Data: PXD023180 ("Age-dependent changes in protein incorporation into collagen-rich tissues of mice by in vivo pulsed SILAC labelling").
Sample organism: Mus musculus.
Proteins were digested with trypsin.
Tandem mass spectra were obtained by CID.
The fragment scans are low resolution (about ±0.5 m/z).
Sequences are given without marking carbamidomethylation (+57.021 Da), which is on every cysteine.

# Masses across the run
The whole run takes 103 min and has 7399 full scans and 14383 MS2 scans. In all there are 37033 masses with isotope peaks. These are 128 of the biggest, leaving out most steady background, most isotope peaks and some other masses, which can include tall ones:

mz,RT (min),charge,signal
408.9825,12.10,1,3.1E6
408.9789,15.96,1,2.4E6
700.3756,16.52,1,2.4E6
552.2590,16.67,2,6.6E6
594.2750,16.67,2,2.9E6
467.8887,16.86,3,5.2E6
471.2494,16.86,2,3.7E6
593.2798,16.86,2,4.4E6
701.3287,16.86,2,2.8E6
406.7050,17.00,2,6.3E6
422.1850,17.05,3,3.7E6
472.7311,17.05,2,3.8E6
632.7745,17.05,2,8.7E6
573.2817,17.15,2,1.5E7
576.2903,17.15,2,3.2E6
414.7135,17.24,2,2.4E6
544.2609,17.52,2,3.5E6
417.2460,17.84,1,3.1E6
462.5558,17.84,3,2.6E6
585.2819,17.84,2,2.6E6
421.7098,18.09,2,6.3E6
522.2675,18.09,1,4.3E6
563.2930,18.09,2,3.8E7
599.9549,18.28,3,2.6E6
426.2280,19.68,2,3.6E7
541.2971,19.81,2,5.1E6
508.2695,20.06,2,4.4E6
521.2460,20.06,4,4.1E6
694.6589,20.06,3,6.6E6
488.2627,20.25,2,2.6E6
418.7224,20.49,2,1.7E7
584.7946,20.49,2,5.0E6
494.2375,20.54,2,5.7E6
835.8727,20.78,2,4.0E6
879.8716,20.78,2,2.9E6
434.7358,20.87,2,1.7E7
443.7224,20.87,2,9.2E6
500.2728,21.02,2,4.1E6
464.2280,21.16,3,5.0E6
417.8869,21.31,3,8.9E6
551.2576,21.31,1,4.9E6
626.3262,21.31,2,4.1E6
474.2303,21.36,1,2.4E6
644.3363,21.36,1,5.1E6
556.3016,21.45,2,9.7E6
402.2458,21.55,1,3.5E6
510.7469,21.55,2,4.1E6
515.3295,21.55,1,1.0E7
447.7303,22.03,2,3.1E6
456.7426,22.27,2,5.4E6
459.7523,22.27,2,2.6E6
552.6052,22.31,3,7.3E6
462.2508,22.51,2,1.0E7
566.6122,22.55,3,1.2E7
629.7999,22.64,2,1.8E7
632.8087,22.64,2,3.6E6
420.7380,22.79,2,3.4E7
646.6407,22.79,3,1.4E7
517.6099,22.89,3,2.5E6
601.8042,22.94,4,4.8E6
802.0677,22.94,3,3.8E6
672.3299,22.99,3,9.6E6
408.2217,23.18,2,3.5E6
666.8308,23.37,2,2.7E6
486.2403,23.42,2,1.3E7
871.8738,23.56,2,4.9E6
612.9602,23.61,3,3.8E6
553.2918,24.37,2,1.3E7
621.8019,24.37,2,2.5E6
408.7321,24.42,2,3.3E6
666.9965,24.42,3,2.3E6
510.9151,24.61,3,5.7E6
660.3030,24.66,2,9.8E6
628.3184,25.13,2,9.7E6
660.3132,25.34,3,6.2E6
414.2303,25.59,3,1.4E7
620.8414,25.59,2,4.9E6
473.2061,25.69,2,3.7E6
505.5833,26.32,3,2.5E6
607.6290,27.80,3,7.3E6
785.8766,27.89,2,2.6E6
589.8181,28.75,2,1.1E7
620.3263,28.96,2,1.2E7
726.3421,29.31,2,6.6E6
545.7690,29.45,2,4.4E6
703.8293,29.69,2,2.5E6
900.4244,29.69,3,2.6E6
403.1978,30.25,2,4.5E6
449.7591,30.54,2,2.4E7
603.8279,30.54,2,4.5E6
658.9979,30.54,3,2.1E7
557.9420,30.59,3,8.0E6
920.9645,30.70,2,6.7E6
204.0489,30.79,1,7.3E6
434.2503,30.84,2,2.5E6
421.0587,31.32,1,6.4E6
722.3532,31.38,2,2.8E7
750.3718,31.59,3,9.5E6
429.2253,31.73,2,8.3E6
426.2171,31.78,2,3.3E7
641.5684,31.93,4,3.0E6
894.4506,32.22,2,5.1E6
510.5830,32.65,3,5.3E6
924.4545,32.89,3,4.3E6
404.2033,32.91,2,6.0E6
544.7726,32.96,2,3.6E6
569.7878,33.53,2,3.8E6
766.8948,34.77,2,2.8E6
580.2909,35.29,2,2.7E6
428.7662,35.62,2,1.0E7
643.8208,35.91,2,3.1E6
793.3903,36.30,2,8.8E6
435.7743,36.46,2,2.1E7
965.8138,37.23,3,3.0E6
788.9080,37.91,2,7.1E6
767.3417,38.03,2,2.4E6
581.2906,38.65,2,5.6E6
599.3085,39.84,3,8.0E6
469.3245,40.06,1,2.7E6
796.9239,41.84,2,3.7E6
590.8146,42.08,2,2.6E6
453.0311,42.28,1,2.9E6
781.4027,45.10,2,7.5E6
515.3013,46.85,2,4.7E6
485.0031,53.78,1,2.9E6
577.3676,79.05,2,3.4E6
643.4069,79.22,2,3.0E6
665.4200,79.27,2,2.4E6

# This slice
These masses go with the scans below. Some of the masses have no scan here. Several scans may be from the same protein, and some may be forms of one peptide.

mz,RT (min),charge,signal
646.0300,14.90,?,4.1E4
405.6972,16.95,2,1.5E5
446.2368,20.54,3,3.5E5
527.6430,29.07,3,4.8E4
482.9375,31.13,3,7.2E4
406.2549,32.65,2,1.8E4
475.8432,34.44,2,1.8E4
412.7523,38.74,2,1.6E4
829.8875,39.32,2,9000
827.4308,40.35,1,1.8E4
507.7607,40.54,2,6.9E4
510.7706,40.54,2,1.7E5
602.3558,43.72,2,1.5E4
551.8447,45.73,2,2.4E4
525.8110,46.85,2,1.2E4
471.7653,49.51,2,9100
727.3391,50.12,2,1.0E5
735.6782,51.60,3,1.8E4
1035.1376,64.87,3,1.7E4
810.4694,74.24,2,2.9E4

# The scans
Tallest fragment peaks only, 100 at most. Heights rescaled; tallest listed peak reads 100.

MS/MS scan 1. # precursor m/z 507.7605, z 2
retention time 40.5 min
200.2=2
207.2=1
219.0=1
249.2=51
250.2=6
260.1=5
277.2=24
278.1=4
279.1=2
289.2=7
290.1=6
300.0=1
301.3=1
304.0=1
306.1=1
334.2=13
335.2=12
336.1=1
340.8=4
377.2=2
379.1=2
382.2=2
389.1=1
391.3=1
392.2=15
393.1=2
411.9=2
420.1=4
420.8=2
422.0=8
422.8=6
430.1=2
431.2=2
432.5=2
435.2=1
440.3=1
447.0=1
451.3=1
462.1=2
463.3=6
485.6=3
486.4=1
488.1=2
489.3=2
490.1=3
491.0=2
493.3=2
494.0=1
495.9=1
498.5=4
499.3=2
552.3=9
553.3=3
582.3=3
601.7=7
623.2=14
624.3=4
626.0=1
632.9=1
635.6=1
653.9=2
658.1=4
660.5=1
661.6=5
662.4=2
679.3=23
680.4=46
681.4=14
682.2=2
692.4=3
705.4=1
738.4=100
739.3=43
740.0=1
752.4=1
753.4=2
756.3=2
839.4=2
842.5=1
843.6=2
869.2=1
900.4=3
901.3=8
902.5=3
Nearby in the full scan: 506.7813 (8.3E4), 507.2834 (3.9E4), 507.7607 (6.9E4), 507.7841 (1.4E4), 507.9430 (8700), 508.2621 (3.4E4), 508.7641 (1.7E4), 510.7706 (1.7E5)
ID: LYDAYELK (confidence 98%)
From: Annexin A5 (Anxa5, P48036)
What each peak is:
- 249.2: a2
- 260.1: y2
- 277.2: b2
- 392.2: b3
- 393.1: b3 isotope
- 463.3: b4
- 552.3: y4
- 553.3: y4 isotope
- 623.2: y5
- 624.3: y5 isotope
- 738.4: y6
- 739.3: y6 isotope
- 901.3: y7
- 902.5: y7 isotope

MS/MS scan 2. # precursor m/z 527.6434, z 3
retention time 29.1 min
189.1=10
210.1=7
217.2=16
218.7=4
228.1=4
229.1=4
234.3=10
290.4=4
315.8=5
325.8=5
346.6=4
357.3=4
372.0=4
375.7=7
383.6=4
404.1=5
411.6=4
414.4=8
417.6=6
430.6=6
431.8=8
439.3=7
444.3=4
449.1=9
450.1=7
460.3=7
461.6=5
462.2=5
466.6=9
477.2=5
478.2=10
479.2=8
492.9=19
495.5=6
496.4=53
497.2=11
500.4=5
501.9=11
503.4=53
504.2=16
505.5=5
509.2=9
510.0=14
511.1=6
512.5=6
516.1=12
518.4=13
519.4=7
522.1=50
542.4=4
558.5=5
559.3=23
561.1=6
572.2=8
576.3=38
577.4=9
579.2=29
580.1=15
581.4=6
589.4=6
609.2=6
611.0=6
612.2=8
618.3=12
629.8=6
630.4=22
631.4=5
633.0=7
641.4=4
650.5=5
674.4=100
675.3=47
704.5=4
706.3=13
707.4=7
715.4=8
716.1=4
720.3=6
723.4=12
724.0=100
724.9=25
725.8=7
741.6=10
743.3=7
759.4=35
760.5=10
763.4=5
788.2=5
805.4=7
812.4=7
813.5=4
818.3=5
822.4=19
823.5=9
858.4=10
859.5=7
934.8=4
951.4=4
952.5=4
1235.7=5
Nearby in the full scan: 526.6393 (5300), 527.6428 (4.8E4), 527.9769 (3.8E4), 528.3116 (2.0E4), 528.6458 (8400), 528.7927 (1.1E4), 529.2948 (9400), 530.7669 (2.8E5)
ID: K(+6.02)VINDFVEK(+6.02)GTQGK(+6.02) (confidence 99%)
From: Alpha-1-antitrypsin 1-4 (Serpina1d, Q00897) (or a close relative)
What each peak is:
- 210.1: y2
- 217.2: b2-NH3
- 234.3: b2
- 439.3: y4
- 478.2: y5-H2O
- 496.4: y5
- 497.2: y5 isotope
- 503.4: y9++
- 559.3: b5-NH3
- 576.3: b5
- 577.4: b5 isotope
- 618.3: y11++
- 630.4: y6
- 631.4: y6 isotope
- 674.4: y12++
- 723.4: b6
- 724.0: y13++
- 759.4: y7
- 760.5: y7 isotope
- 822.4: b7
- 823.5: b7 isotope
- 858.4: y8
- 951.4: b8

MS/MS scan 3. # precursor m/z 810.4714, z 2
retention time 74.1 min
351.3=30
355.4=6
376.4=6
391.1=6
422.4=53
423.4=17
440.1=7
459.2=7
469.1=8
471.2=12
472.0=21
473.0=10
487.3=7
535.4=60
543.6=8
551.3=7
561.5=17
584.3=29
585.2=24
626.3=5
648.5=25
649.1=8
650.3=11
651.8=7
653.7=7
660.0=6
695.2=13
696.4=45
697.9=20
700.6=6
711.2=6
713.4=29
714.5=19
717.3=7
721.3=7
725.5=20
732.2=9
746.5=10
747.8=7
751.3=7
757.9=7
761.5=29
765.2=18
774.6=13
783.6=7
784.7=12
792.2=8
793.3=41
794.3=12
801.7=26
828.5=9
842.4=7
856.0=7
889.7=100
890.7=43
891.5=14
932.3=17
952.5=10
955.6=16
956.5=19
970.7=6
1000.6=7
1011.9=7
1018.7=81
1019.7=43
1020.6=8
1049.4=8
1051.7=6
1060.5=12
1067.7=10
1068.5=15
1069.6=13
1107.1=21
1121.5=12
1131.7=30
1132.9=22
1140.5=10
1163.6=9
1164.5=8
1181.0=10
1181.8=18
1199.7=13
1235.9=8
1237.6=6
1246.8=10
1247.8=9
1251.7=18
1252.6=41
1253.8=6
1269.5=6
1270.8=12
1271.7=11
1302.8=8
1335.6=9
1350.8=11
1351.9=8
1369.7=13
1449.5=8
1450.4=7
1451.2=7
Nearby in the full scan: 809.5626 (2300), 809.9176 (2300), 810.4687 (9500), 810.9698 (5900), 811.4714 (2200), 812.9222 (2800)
ID: ETSGNLEQLLLAVVK(+6.02) (confidence 99%)
From: Annexin A5 (Anxa5, P48036)
What each peak is:
- 351.3: y3
- 422.4: y4
- 423.4: y4 isotope
- 471.2: b5-H2O
- 535.4: y5
- 584.3: b6-H2O
- 648.5: y6
- 713.4: b7-H2O
- 761.5: y7
- 801.7: parent-H2O++
- 842.4: b8-NH3
- 889.7: y8
- 890.7: y8 isotope
- 1018.7: y9
- 1019.7: y9 isotope
- 1068.5: b10-NH3
- 1131.7: y10
- 1132.9: y10 isotope
- 1251.7: b12-H2O
- 1252.6: b12-NH3
- 1253.8: b12-NH3 isotope
- 1269.5: b12
- 1302.8: y12
- 1350.8: b13-H2O

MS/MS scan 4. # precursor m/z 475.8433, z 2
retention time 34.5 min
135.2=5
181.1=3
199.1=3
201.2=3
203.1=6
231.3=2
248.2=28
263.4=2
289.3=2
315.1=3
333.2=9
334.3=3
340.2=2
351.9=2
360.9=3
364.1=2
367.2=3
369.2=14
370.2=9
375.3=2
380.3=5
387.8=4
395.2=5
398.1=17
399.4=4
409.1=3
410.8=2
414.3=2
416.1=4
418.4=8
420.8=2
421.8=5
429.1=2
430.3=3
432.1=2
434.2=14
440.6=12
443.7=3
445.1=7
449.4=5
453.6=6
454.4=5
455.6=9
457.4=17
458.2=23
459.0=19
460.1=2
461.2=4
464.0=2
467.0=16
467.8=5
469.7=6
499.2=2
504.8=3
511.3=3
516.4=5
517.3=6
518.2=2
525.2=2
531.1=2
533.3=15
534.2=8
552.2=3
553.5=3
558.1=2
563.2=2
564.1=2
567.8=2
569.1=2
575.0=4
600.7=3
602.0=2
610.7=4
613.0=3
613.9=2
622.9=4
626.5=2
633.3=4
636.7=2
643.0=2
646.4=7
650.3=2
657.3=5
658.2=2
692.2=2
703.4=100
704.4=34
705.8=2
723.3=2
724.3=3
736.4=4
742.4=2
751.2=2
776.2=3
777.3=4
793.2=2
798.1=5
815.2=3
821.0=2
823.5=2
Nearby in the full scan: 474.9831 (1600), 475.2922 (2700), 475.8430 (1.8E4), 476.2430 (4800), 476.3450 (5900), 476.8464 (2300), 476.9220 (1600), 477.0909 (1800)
ID: LK(+6.02)GIVPLAK(+6.02) (confidence 98%)
From: Protein disulfide-isomerase A3 (Pdia3, P27773)
What each peak is:
- 248.2: b2
- 434.2: y4
- 467.0: parent-H2O++
- 517.3: b5
- 518.2: b5 isotope
- 533.3: y5
- 646.4: y6
- 703.4: y7
- 704.4: y7 isotope

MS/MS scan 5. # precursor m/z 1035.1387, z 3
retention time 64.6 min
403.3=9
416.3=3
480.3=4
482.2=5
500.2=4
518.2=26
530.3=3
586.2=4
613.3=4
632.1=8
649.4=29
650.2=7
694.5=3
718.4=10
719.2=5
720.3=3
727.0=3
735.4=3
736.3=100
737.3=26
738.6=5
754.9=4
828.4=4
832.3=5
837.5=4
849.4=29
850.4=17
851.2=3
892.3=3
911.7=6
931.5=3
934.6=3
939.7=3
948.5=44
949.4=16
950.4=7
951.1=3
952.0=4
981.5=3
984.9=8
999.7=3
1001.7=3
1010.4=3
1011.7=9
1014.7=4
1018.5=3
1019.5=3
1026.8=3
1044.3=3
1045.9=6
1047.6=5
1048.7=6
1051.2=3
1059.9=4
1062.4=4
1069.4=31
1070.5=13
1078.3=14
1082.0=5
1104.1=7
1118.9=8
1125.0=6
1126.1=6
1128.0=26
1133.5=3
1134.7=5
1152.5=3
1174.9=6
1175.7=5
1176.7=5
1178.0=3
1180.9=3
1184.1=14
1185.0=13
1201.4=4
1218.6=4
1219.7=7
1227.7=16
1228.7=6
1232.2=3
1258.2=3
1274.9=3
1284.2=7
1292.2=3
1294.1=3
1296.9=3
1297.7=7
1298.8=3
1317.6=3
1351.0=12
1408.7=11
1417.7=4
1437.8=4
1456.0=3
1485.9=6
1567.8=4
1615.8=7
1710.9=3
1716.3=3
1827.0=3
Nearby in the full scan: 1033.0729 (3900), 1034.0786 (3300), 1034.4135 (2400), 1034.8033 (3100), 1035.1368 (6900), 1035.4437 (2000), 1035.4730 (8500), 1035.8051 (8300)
ID: MIYEAELSQ(+0.98)MQNQVSDTSVVLSMDNNR (confidence 70%); MIYEAELSQMQN(+0.98)QVSDTSVVLSMDNNR (confidence 10%); MIYEAELSQMQ(+0.98)NQVSDTSVVLSMDNNR (confidence 10%)
Too few site-determining ions to place the modification firmly.
From: Keratin, type II cytoskeletal 75 (Krt75, Q8BGZ7) (or a close relative)
What each peak is (top candidate):
- 403.3: y3
- 500.2: y4-H2O
- 518.2: y4
- 649.4: y5
- 650.2: y5 isotope
- 718.4: y6-H2O
- 736.3: y6
- 849.4: y7
- 931.5: y8-NH3
- 948.5: y8
- 949.4: y8 isotope
- 1019.5: y18++
- 1047.6: y9
- 1069.4: b19-H2O++
- 1078.3: b19++
- 1184.1: y21++
- 1218.6: y11-NH3
- 1284.2: y23++
- 1351.0: b24++
- 1437.8: y13
- 1567.8: b13

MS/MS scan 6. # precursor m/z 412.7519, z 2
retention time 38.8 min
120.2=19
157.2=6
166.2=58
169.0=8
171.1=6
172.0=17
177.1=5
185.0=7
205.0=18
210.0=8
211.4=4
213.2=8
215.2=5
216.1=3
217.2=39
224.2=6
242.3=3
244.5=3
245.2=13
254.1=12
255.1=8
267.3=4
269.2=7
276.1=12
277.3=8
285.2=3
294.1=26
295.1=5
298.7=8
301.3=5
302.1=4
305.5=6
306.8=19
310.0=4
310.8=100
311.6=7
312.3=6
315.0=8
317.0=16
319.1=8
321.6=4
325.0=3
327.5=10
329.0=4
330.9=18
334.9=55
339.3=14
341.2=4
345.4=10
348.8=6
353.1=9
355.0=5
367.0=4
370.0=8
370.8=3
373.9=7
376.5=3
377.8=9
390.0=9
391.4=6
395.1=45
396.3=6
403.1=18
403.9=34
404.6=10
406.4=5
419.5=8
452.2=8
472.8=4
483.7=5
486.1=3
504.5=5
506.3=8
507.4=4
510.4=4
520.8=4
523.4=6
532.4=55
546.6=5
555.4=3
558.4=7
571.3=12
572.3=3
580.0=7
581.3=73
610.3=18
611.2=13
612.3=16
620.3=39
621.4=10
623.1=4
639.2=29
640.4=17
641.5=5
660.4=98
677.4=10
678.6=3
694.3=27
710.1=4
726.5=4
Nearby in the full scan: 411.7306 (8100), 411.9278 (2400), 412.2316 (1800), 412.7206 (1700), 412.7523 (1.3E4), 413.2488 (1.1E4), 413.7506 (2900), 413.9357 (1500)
ID: FGPALSVK(+6.02) (confidence 95%)
From: Polyadenylate-binding protein 1 (Pabpc1, P29341)
What each peak is:
- 177.1: a2
- 205.0: b2
- 310.8: y6++
- 339.3: y3
- 403.9: parent-H2O++
- 452.2: y4
- 523.4: y5
- 620.3: y6
- 621.4: y6 isotope
- 677.4: y7
- 678.6: y7 isotope

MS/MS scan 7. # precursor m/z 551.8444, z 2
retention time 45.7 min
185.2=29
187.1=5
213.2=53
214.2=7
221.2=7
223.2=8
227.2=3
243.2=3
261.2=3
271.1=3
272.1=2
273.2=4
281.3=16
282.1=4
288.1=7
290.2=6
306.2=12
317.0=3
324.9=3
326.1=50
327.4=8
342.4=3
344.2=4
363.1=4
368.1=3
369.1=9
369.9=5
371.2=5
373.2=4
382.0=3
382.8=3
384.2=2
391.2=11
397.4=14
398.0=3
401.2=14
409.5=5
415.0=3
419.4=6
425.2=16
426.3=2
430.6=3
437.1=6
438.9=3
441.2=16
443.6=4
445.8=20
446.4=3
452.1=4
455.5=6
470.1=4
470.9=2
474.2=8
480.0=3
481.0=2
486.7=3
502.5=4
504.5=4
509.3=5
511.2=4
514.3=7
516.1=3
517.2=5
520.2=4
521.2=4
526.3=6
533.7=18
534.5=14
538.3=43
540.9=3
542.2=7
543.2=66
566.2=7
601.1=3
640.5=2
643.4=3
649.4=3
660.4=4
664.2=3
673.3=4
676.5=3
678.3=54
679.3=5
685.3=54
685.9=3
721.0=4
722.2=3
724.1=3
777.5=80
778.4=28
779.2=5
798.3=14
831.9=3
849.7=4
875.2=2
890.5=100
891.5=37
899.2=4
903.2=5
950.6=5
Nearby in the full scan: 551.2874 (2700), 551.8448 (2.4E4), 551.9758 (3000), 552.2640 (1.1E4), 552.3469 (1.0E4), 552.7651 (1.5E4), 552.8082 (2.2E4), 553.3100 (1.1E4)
ID: VLIVEPEGIK(+6.02) (confidence 98%)
From: Murinoglobulin-1 (Mug1, P28665) (or a close relative)
What each peak is:
- 185.2: a2
- 213.2: b2
- 306.2: y3-NH3
- 326.1: b3
- 397.4: a4
- 425.2: b4
- 426.3: b4 isotope
- 445.8: y8++
- 452.1: y4
- 678.3: y6
- 679.3: y6 isotope
- 777.5: y7
- 778.4: y7 isotope
- 890.5: y8
- 891.5: y8 isotope
- 950.6: b9

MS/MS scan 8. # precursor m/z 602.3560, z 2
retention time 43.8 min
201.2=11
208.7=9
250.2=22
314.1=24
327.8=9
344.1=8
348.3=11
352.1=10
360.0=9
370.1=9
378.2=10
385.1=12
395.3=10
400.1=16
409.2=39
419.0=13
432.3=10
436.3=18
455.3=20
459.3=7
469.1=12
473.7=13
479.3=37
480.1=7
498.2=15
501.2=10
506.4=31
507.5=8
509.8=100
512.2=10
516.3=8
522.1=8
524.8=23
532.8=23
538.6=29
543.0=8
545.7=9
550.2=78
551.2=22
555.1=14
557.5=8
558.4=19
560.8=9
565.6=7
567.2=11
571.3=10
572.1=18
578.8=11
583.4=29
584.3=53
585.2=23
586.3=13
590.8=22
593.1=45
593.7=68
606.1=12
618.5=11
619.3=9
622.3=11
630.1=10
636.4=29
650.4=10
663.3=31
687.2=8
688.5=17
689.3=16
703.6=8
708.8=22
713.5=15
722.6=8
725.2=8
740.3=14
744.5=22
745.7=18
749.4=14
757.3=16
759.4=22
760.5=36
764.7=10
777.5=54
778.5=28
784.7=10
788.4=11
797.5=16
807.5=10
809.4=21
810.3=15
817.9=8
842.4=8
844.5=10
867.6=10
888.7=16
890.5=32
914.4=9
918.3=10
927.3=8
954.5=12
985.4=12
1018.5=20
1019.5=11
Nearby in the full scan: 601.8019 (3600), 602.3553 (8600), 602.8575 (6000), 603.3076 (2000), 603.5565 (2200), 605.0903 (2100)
ID: EAIINLATQPK(+6.02) (confidence 99%)
From: Integrin beta-4 (Itgb4, A2A863)
What each peak is:
- 201.2: b2
- 250.2: y2
- 314.1: b3
- 378.2: y3
- 409.2: b4-H2O
- 479.3: y4
- 550.2: y5
- 551.2: y5 isotope
- 593.7: parent-H2O++
- 636.4: b6-H2O
- 663.3: y6
- 725.2: b7
- 777.5: y7
- 778.5: y7 isotope
- 890.5: y8
- 954.5: b9

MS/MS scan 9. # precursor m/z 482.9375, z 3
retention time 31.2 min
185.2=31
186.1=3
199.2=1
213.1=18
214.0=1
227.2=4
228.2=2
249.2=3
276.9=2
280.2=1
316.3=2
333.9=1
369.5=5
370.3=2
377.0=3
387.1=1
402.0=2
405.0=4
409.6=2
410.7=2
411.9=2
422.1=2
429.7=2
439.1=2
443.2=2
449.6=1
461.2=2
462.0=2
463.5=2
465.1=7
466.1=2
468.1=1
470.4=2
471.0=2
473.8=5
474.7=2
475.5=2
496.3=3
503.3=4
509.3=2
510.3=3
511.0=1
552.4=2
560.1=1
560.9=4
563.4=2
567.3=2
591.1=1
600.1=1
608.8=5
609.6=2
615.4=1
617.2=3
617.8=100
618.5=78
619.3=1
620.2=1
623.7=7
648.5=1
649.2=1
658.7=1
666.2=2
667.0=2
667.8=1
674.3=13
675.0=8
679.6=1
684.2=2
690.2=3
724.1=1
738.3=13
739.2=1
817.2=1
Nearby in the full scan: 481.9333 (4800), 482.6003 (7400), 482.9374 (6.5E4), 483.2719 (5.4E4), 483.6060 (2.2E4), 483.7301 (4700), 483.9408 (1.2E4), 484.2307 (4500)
Relative to scan 2, the neutral mass is about 134.12 Da lighter. Recurring here: scan 2's y4, y5, y9++, y11++ and y12++.
ID: VINDFVEK(+6.02)GTQGK(+6.02) (confidence 99%)
From: Alpha-1-antitrypsin 1-4 (Serpina1d, Q00897) (or a close relative)
What each peak is:
- 185.2: a2
- 213.1: b2
- 429.7: y8++
- 439.1: y4
- 496.3: y5
- 503.3: y9++
- 560.9: y10++
- 617.8: y11++
- 674.3: y12++

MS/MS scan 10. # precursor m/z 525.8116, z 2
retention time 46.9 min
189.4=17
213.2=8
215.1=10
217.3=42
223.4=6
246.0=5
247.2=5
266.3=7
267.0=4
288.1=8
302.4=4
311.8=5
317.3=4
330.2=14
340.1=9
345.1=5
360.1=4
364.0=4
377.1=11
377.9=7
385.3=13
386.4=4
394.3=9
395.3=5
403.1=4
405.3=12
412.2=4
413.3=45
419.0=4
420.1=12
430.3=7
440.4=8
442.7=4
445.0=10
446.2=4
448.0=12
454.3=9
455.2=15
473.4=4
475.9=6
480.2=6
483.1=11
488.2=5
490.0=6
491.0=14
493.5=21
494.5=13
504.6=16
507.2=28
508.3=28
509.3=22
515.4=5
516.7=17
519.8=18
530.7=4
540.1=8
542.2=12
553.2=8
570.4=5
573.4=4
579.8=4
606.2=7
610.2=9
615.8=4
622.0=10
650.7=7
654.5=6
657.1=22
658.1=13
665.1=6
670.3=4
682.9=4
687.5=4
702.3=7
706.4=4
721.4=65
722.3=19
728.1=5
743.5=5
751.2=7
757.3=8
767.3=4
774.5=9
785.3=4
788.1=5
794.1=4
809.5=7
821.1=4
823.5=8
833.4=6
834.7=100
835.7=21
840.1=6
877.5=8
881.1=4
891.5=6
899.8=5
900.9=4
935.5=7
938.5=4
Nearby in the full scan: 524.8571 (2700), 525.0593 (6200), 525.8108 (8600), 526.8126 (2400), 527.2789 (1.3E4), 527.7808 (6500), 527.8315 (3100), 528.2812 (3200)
ID: SEIDLVQIK(+6.02) (confidence 98%)
From: Annexin A7 (Anxa7, Q07076)
What each peak is:
- 217.3: b2
- 266.3: y2
- 330.2: b3
- 394.3: y3
- 493.5: y4
- 516.7: parent-H2O++
- 721.4: y6
- 722.3: y6 isotope
- 834.7: y7
- 835.7: y7 isotope

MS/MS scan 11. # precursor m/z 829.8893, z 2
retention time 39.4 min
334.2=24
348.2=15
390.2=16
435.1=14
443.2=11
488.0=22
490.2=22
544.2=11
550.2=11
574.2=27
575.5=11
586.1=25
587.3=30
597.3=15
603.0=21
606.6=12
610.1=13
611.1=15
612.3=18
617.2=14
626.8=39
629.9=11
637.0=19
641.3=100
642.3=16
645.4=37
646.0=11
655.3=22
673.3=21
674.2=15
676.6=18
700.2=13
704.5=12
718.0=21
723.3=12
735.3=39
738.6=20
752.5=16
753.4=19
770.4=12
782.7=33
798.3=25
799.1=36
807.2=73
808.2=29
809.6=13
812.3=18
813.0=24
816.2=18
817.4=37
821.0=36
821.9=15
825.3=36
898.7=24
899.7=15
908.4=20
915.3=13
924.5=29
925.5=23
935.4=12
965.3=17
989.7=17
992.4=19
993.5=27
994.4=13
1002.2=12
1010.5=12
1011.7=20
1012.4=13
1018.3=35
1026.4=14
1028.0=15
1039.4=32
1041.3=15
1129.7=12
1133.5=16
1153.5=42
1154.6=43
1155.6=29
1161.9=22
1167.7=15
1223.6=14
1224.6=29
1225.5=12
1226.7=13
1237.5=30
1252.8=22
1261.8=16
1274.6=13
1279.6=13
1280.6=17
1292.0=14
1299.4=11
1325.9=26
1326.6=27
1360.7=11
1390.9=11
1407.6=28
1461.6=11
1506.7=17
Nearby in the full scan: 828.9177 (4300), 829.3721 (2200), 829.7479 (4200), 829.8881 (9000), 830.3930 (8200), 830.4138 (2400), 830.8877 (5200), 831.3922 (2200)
ID: M(+15.99)DATANDVPSPYEVK(+6.02) (confidence 99%)
From: Protein disulfide-isomerase A3 (Pdia3, P27773)
What each peak is:
- 334.2: b3
- 435.1: b4
- 544.2: y4
- 641.3: y5
- 642.3: y5 isotope
- 735.3: b7
- 816.2: b8-H2O
- 821.0: parent-H2O++
- 825.3: y7
- 924.5: y8
- 1018.3: b10
- 1039.4: y9
- 1153.5: y10
- 1224.6: y11
- 1225.5: y11 isotope
- 1407.6: b13
- 1506.7: b14

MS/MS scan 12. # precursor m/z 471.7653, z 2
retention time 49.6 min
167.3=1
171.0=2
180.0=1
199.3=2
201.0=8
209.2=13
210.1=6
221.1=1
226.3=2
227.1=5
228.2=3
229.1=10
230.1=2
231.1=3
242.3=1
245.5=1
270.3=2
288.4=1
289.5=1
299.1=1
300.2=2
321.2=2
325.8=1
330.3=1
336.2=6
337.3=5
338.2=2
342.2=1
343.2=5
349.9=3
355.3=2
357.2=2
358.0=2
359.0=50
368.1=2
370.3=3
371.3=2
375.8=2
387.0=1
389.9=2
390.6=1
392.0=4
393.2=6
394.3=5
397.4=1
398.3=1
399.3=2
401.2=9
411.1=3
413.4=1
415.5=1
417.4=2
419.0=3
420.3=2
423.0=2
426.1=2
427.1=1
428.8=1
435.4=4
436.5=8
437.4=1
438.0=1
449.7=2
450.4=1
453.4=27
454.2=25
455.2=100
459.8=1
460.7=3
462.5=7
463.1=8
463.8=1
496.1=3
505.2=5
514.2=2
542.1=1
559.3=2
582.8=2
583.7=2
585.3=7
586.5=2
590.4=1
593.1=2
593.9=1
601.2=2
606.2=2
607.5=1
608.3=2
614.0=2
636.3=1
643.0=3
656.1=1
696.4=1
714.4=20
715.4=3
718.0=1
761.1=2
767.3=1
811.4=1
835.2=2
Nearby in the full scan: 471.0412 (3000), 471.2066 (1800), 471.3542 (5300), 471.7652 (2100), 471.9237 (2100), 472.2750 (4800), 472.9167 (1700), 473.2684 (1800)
ID: DLEAITFK(+6.02) (confidence 50%)
From: Calpain-1 catalytic subunit (Capn1, O35350), if the peptide is right
What each peak is:
- 201.0: a2
- 229.1: b2
- 401.2: y3
- 411.1: b4-H2O
- 585.3: y5
- 714.4: y6
- 715.4: y6 isotope

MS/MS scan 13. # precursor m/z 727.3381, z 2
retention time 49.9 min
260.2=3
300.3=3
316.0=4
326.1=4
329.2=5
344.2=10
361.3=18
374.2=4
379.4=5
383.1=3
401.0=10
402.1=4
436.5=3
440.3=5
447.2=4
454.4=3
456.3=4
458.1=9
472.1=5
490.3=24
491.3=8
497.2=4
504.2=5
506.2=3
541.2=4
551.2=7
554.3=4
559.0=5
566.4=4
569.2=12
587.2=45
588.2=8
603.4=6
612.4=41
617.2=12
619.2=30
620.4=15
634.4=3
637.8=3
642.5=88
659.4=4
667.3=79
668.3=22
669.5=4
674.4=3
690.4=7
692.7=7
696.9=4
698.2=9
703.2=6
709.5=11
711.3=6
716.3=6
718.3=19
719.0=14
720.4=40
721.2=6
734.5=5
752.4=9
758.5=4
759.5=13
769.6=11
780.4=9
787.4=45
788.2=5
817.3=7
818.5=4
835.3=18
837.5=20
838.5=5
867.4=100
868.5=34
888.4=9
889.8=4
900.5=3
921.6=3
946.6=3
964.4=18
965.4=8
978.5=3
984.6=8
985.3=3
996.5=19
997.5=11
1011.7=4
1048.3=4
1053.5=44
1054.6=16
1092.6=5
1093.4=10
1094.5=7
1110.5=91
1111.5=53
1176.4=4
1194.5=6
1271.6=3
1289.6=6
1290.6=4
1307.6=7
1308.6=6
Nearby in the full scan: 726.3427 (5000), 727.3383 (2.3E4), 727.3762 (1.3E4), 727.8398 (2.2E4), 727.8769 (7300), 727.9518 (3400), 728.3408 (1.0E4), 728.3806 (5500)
ID: DDLGGEFTEETIK (confidence 99%)
From: Collagen alpha-1(V) chain (Col5a1, O88207)
What each peak is:
- 260.2: y2
- 326.1: b3-H2O
- 344.2: b3
- 361.3: y3
- 383.1: b4-H2O
- 401.0: b4
- 458.1: b5
- 490.3: y4
- 491.3: y4 isotope
- 569.2: b6-H2O
- 587.2: b6
- 588.2: b6 isotope
- 612.4: y11++
- 619.2: y5
- 620.4: y5 isotope
- 716.3: b7-H2O
- 718.3: parent-H2O++
- 720.4: y6
- 721.2: y6 isotope
- 817.3: b8-H2O
- 835.3: b8
- 867.4: y7
- 868.5: y7 isotope
- 964.4: b9
- 965.4: b9 isotope
- 978.5: y8-H2O
- 996.5: y8
- 997.5: y8 isotope
- 1053.5: y9
- 1054.6: y9 isotope
- 1092.6: y10-H2O
- 1093.4: b10
- 1094.5: b10 isotope
- 1110.5: y10
- 1111.5: y10 isotope
- 1176.4: b11-H2O
- 1194.5: b11
- 1289.6: b12-H2O
- 1290.6: b12-H2O isotope
- 1307.6: b12
- 1308.6: b12 isotope

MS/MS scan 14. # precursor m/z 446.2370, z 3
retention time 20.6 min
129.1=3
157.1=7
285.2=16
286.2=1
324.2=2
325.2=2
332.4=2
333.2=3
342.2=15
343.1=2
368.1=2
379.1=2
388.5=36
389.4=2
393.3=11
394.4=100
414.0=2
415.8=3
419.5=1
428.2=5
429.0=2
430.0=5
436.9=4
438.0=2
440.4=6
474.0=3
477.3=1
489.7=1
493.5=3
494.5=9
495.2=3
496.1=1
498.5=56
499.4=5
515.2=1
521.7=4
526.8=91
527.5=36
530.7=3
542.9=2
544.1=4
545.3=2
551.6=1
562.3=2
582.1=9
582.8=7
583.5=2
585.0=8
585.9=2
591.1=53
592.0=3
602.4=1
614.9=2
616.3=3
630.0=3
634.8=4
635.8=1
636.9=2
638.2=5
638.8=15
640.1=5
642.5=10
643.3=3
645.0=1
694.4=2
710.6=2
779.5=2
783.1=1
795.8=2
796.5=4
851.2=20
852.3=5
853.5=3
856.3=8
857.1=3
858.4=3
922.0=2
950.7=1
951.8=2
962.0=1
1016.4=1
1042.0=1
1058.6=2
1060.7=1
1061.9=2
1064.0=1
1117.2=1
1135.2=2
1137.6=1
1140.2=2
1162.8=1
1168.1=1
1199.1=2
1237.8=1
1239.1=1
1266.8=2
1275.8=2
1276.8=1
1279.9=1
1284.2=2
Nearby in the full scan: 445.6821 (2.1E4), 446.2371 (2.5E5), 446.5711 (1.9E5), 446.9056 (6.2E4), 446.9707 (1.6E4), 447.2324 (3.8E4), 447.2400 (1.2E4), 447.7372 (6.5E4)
ID: GVQGPP(+15.99)GPTGKP(+15.99)GR (confidence 50%); GVQGP(+15.99)PGPTGKP(+15.99)GR (confidence 10%); GVQGPP(+15.99)GP(+15.99)TGKPGR (confidence 10%)
Too few site-determining ions to place the modification firmly.
From: Collagen alpha-1(V) chain (Col5a1, O88207), if the peptide is right
What each peak is (top candidate):
- 129.1: a2
- 285.2: b3
- 342.2: b4
- 388.5: y12-H2O+++ or b13+++
- 393.3: y8++
- 394.4: y12+++
- 440.4: parent-H2O+++
- 498.5: y10++
- 526.8: y11++
- 582.1: b13++ or y12-H2O++
- 591.1: y12++

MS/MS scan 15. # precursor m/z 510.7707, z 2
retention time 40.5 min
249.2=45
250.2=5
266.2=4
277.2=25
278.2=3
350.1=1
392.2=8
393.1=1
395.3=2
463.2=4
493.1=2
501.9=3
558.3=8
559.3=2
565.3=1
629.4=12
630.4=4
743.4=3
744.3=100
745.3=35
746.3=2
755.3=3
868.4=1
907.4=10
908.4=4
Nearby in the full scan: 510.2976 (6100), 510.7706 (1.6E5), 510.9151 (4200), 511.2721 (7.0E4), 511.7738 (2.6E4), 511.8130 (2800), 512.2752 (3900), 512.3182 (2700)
Compared with scan 1, the neutral mass is about 6.02 Da heavier. Shared peaks include scan 1's b2, b3 and b4. Shifted by that mass: that scan's y2 to 266.2, y4 to 558.3, y5 to 629.4, y6 to 744.3, y7 to 907.4.
ID: LYDAYELK(+6.02) (confidence 99%)
From: Annexin A5 (Anxa5, P48036)
What each peak is:
- 249.2: a2
- 266.2: y2
- 277.2: b2
- 392.2: b3
- 393.1: b3 isotope
- 395.3: y3
- 463.2: b4
- 501.9: parent-H2O++
- 558.3: y4
- 559.3: y4 isotope
- 629.4: y5
- 630.4: y5 isotope
- 744.3: y6
- 745.3: y6 isotope
- 755.3: b6
- 868.4: b7
- 907.4: y7
- 908.4: y7 isotope

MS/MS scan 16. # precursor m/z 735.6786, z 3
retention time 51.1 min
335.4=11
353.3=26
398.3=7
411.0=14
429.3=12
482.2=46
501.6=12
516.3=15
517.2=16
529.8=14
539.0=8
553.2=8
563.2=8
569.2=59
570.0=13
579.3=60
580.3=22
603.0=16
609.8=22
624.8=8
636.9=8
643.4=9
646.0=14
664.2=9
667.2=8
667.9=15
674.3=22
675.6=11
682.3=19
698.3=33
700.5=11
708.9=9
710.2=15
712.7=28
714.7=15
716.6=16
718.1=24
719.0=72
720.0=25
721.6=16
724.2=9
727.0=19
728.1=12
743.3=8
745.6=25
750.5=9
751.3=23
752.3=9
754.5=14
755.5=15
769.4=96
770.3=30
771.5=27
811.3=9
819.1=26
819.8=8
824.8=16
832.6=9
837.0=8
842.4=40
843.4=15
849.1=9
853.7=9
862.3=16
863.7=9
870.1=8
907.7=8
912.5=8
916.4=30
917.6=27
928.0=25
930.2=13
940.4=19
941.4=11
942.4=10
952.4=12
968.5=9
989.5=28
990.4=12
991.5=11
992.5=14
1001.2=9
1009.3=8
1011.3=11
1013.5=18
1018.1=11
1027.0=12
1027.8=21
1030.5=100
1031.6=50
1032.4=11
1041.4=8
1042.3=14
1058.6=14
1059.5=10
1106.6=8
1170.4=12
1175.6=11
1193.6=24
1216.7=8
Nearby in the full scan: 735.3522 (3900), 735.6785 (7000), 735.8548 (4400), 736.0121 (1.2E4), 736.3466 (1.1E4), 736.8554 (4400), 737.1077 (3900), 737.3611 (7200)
ID: NHYQAEVFSVNFAESEEAK(+6.02) (confidence 99%)
From: Alpha-1-antitrypsin 1-4 (Serpina1d, Q00897) (or a close relative)
What each peak is:
- 353.3: y3
- 398.3: b3-NH3
- 482.2: y4
- 539.0: b9++
- 569.2: y5
- 570.0: y5 isotope
- 579.3: b10-H2O++
- 682.3: y12++
- 698.3: y6
- 719.0: b12++
- 743.3: b6
- 751.3: y7-H2O
- 754.5: b13++
- 769.4: y7
- 770.3: y7 isotope
- 819.1: b14++
- 842.4: b7
- 843.4: b7 isotope
- 916.4: y8
- 989.5: b8
- 990.4: b8 isotope
- 1027.0: b18++
- 1030.5: y9
- 1031.6: y9 isotope
- 1175.6: b10
- 1216.7: y11

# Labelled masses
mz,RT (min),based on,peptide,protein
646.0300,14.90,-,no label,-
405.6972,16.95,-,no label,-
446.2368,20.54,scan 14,GVQGPP(+15.99)GPTGKP(+15.99)GR (only a guess),"Col5a1, if the peptide is right"
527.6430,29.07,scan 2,K(+6.02)VINDFVEK(+6.02)GTQGK(+6.02),Serpina1d (or a close relative)
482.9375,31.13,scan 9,VINDFVEK(+6.02)GTQGK(+6.02),Serpina1d (or a close relative)
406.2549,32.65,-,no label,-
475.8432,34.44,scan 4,LK(+6.02)GIVPLAK(+6.02),Pdia3
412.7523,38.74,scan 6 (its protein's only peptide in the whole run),FGPALSVK(+6.02),Pabpc1 (rests on one peptide)
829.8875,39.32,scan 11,M(+15.99)DATANDVPSPYEVK(+6.02),Pdia3
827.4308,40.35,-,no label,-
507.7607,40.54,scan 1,LYDAYELK,Anxa5
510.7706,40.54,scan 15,LYDAYELK(+6.02),Anxa5
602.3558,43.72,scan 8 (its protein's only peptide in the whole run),EAIINLATQPK(+6.02),Itgb4 (rests on one peptide)
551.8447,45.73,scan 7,VLIVEPEGIK(+6.02),Mug1 (or a close relative)
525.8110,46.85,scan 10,SEIDLVQIK(+6.02),Anxa7
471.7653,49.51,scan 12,DLEAITFK(+6.02) (uncertain),"Capn1, if the peptide is right"
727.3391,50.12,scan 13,DDLGGEFTEETIK,Col5a1
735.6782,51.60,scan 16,NHYQAEVFSVNFAESEEAK(+6.02),Serpina1d (or a close relative)
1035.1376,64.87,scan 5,MIYEAELSQ(+0.98)MQNQVSDTSVVLSMDNNR (site uncertain),Krt75 (or a close relative)
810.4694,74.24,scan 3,ETSGNLEQLLLAVVK(+6.02),Anxa5

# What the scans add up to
- Scans 1, 3 and 15: 2 peptides of Annexin A5 (Anxa5, P48036). These scans cover residues 88-95 and 226-240 of its 319 residues.
- Scans 2, 9 and 16: 3 peptides of Alpha-1-antitrypsin 1-4 (Serpina1d, Q00897). These scans cover residues 154-186 of its 413 residues. Each could also come from a close relative.
- Scans 4 and 11: 2 peptides of Protein disulfide-isomerase A3 (Pdia3, P27773). These scans cover residues 74-82 and 434-448 of its 505 residues.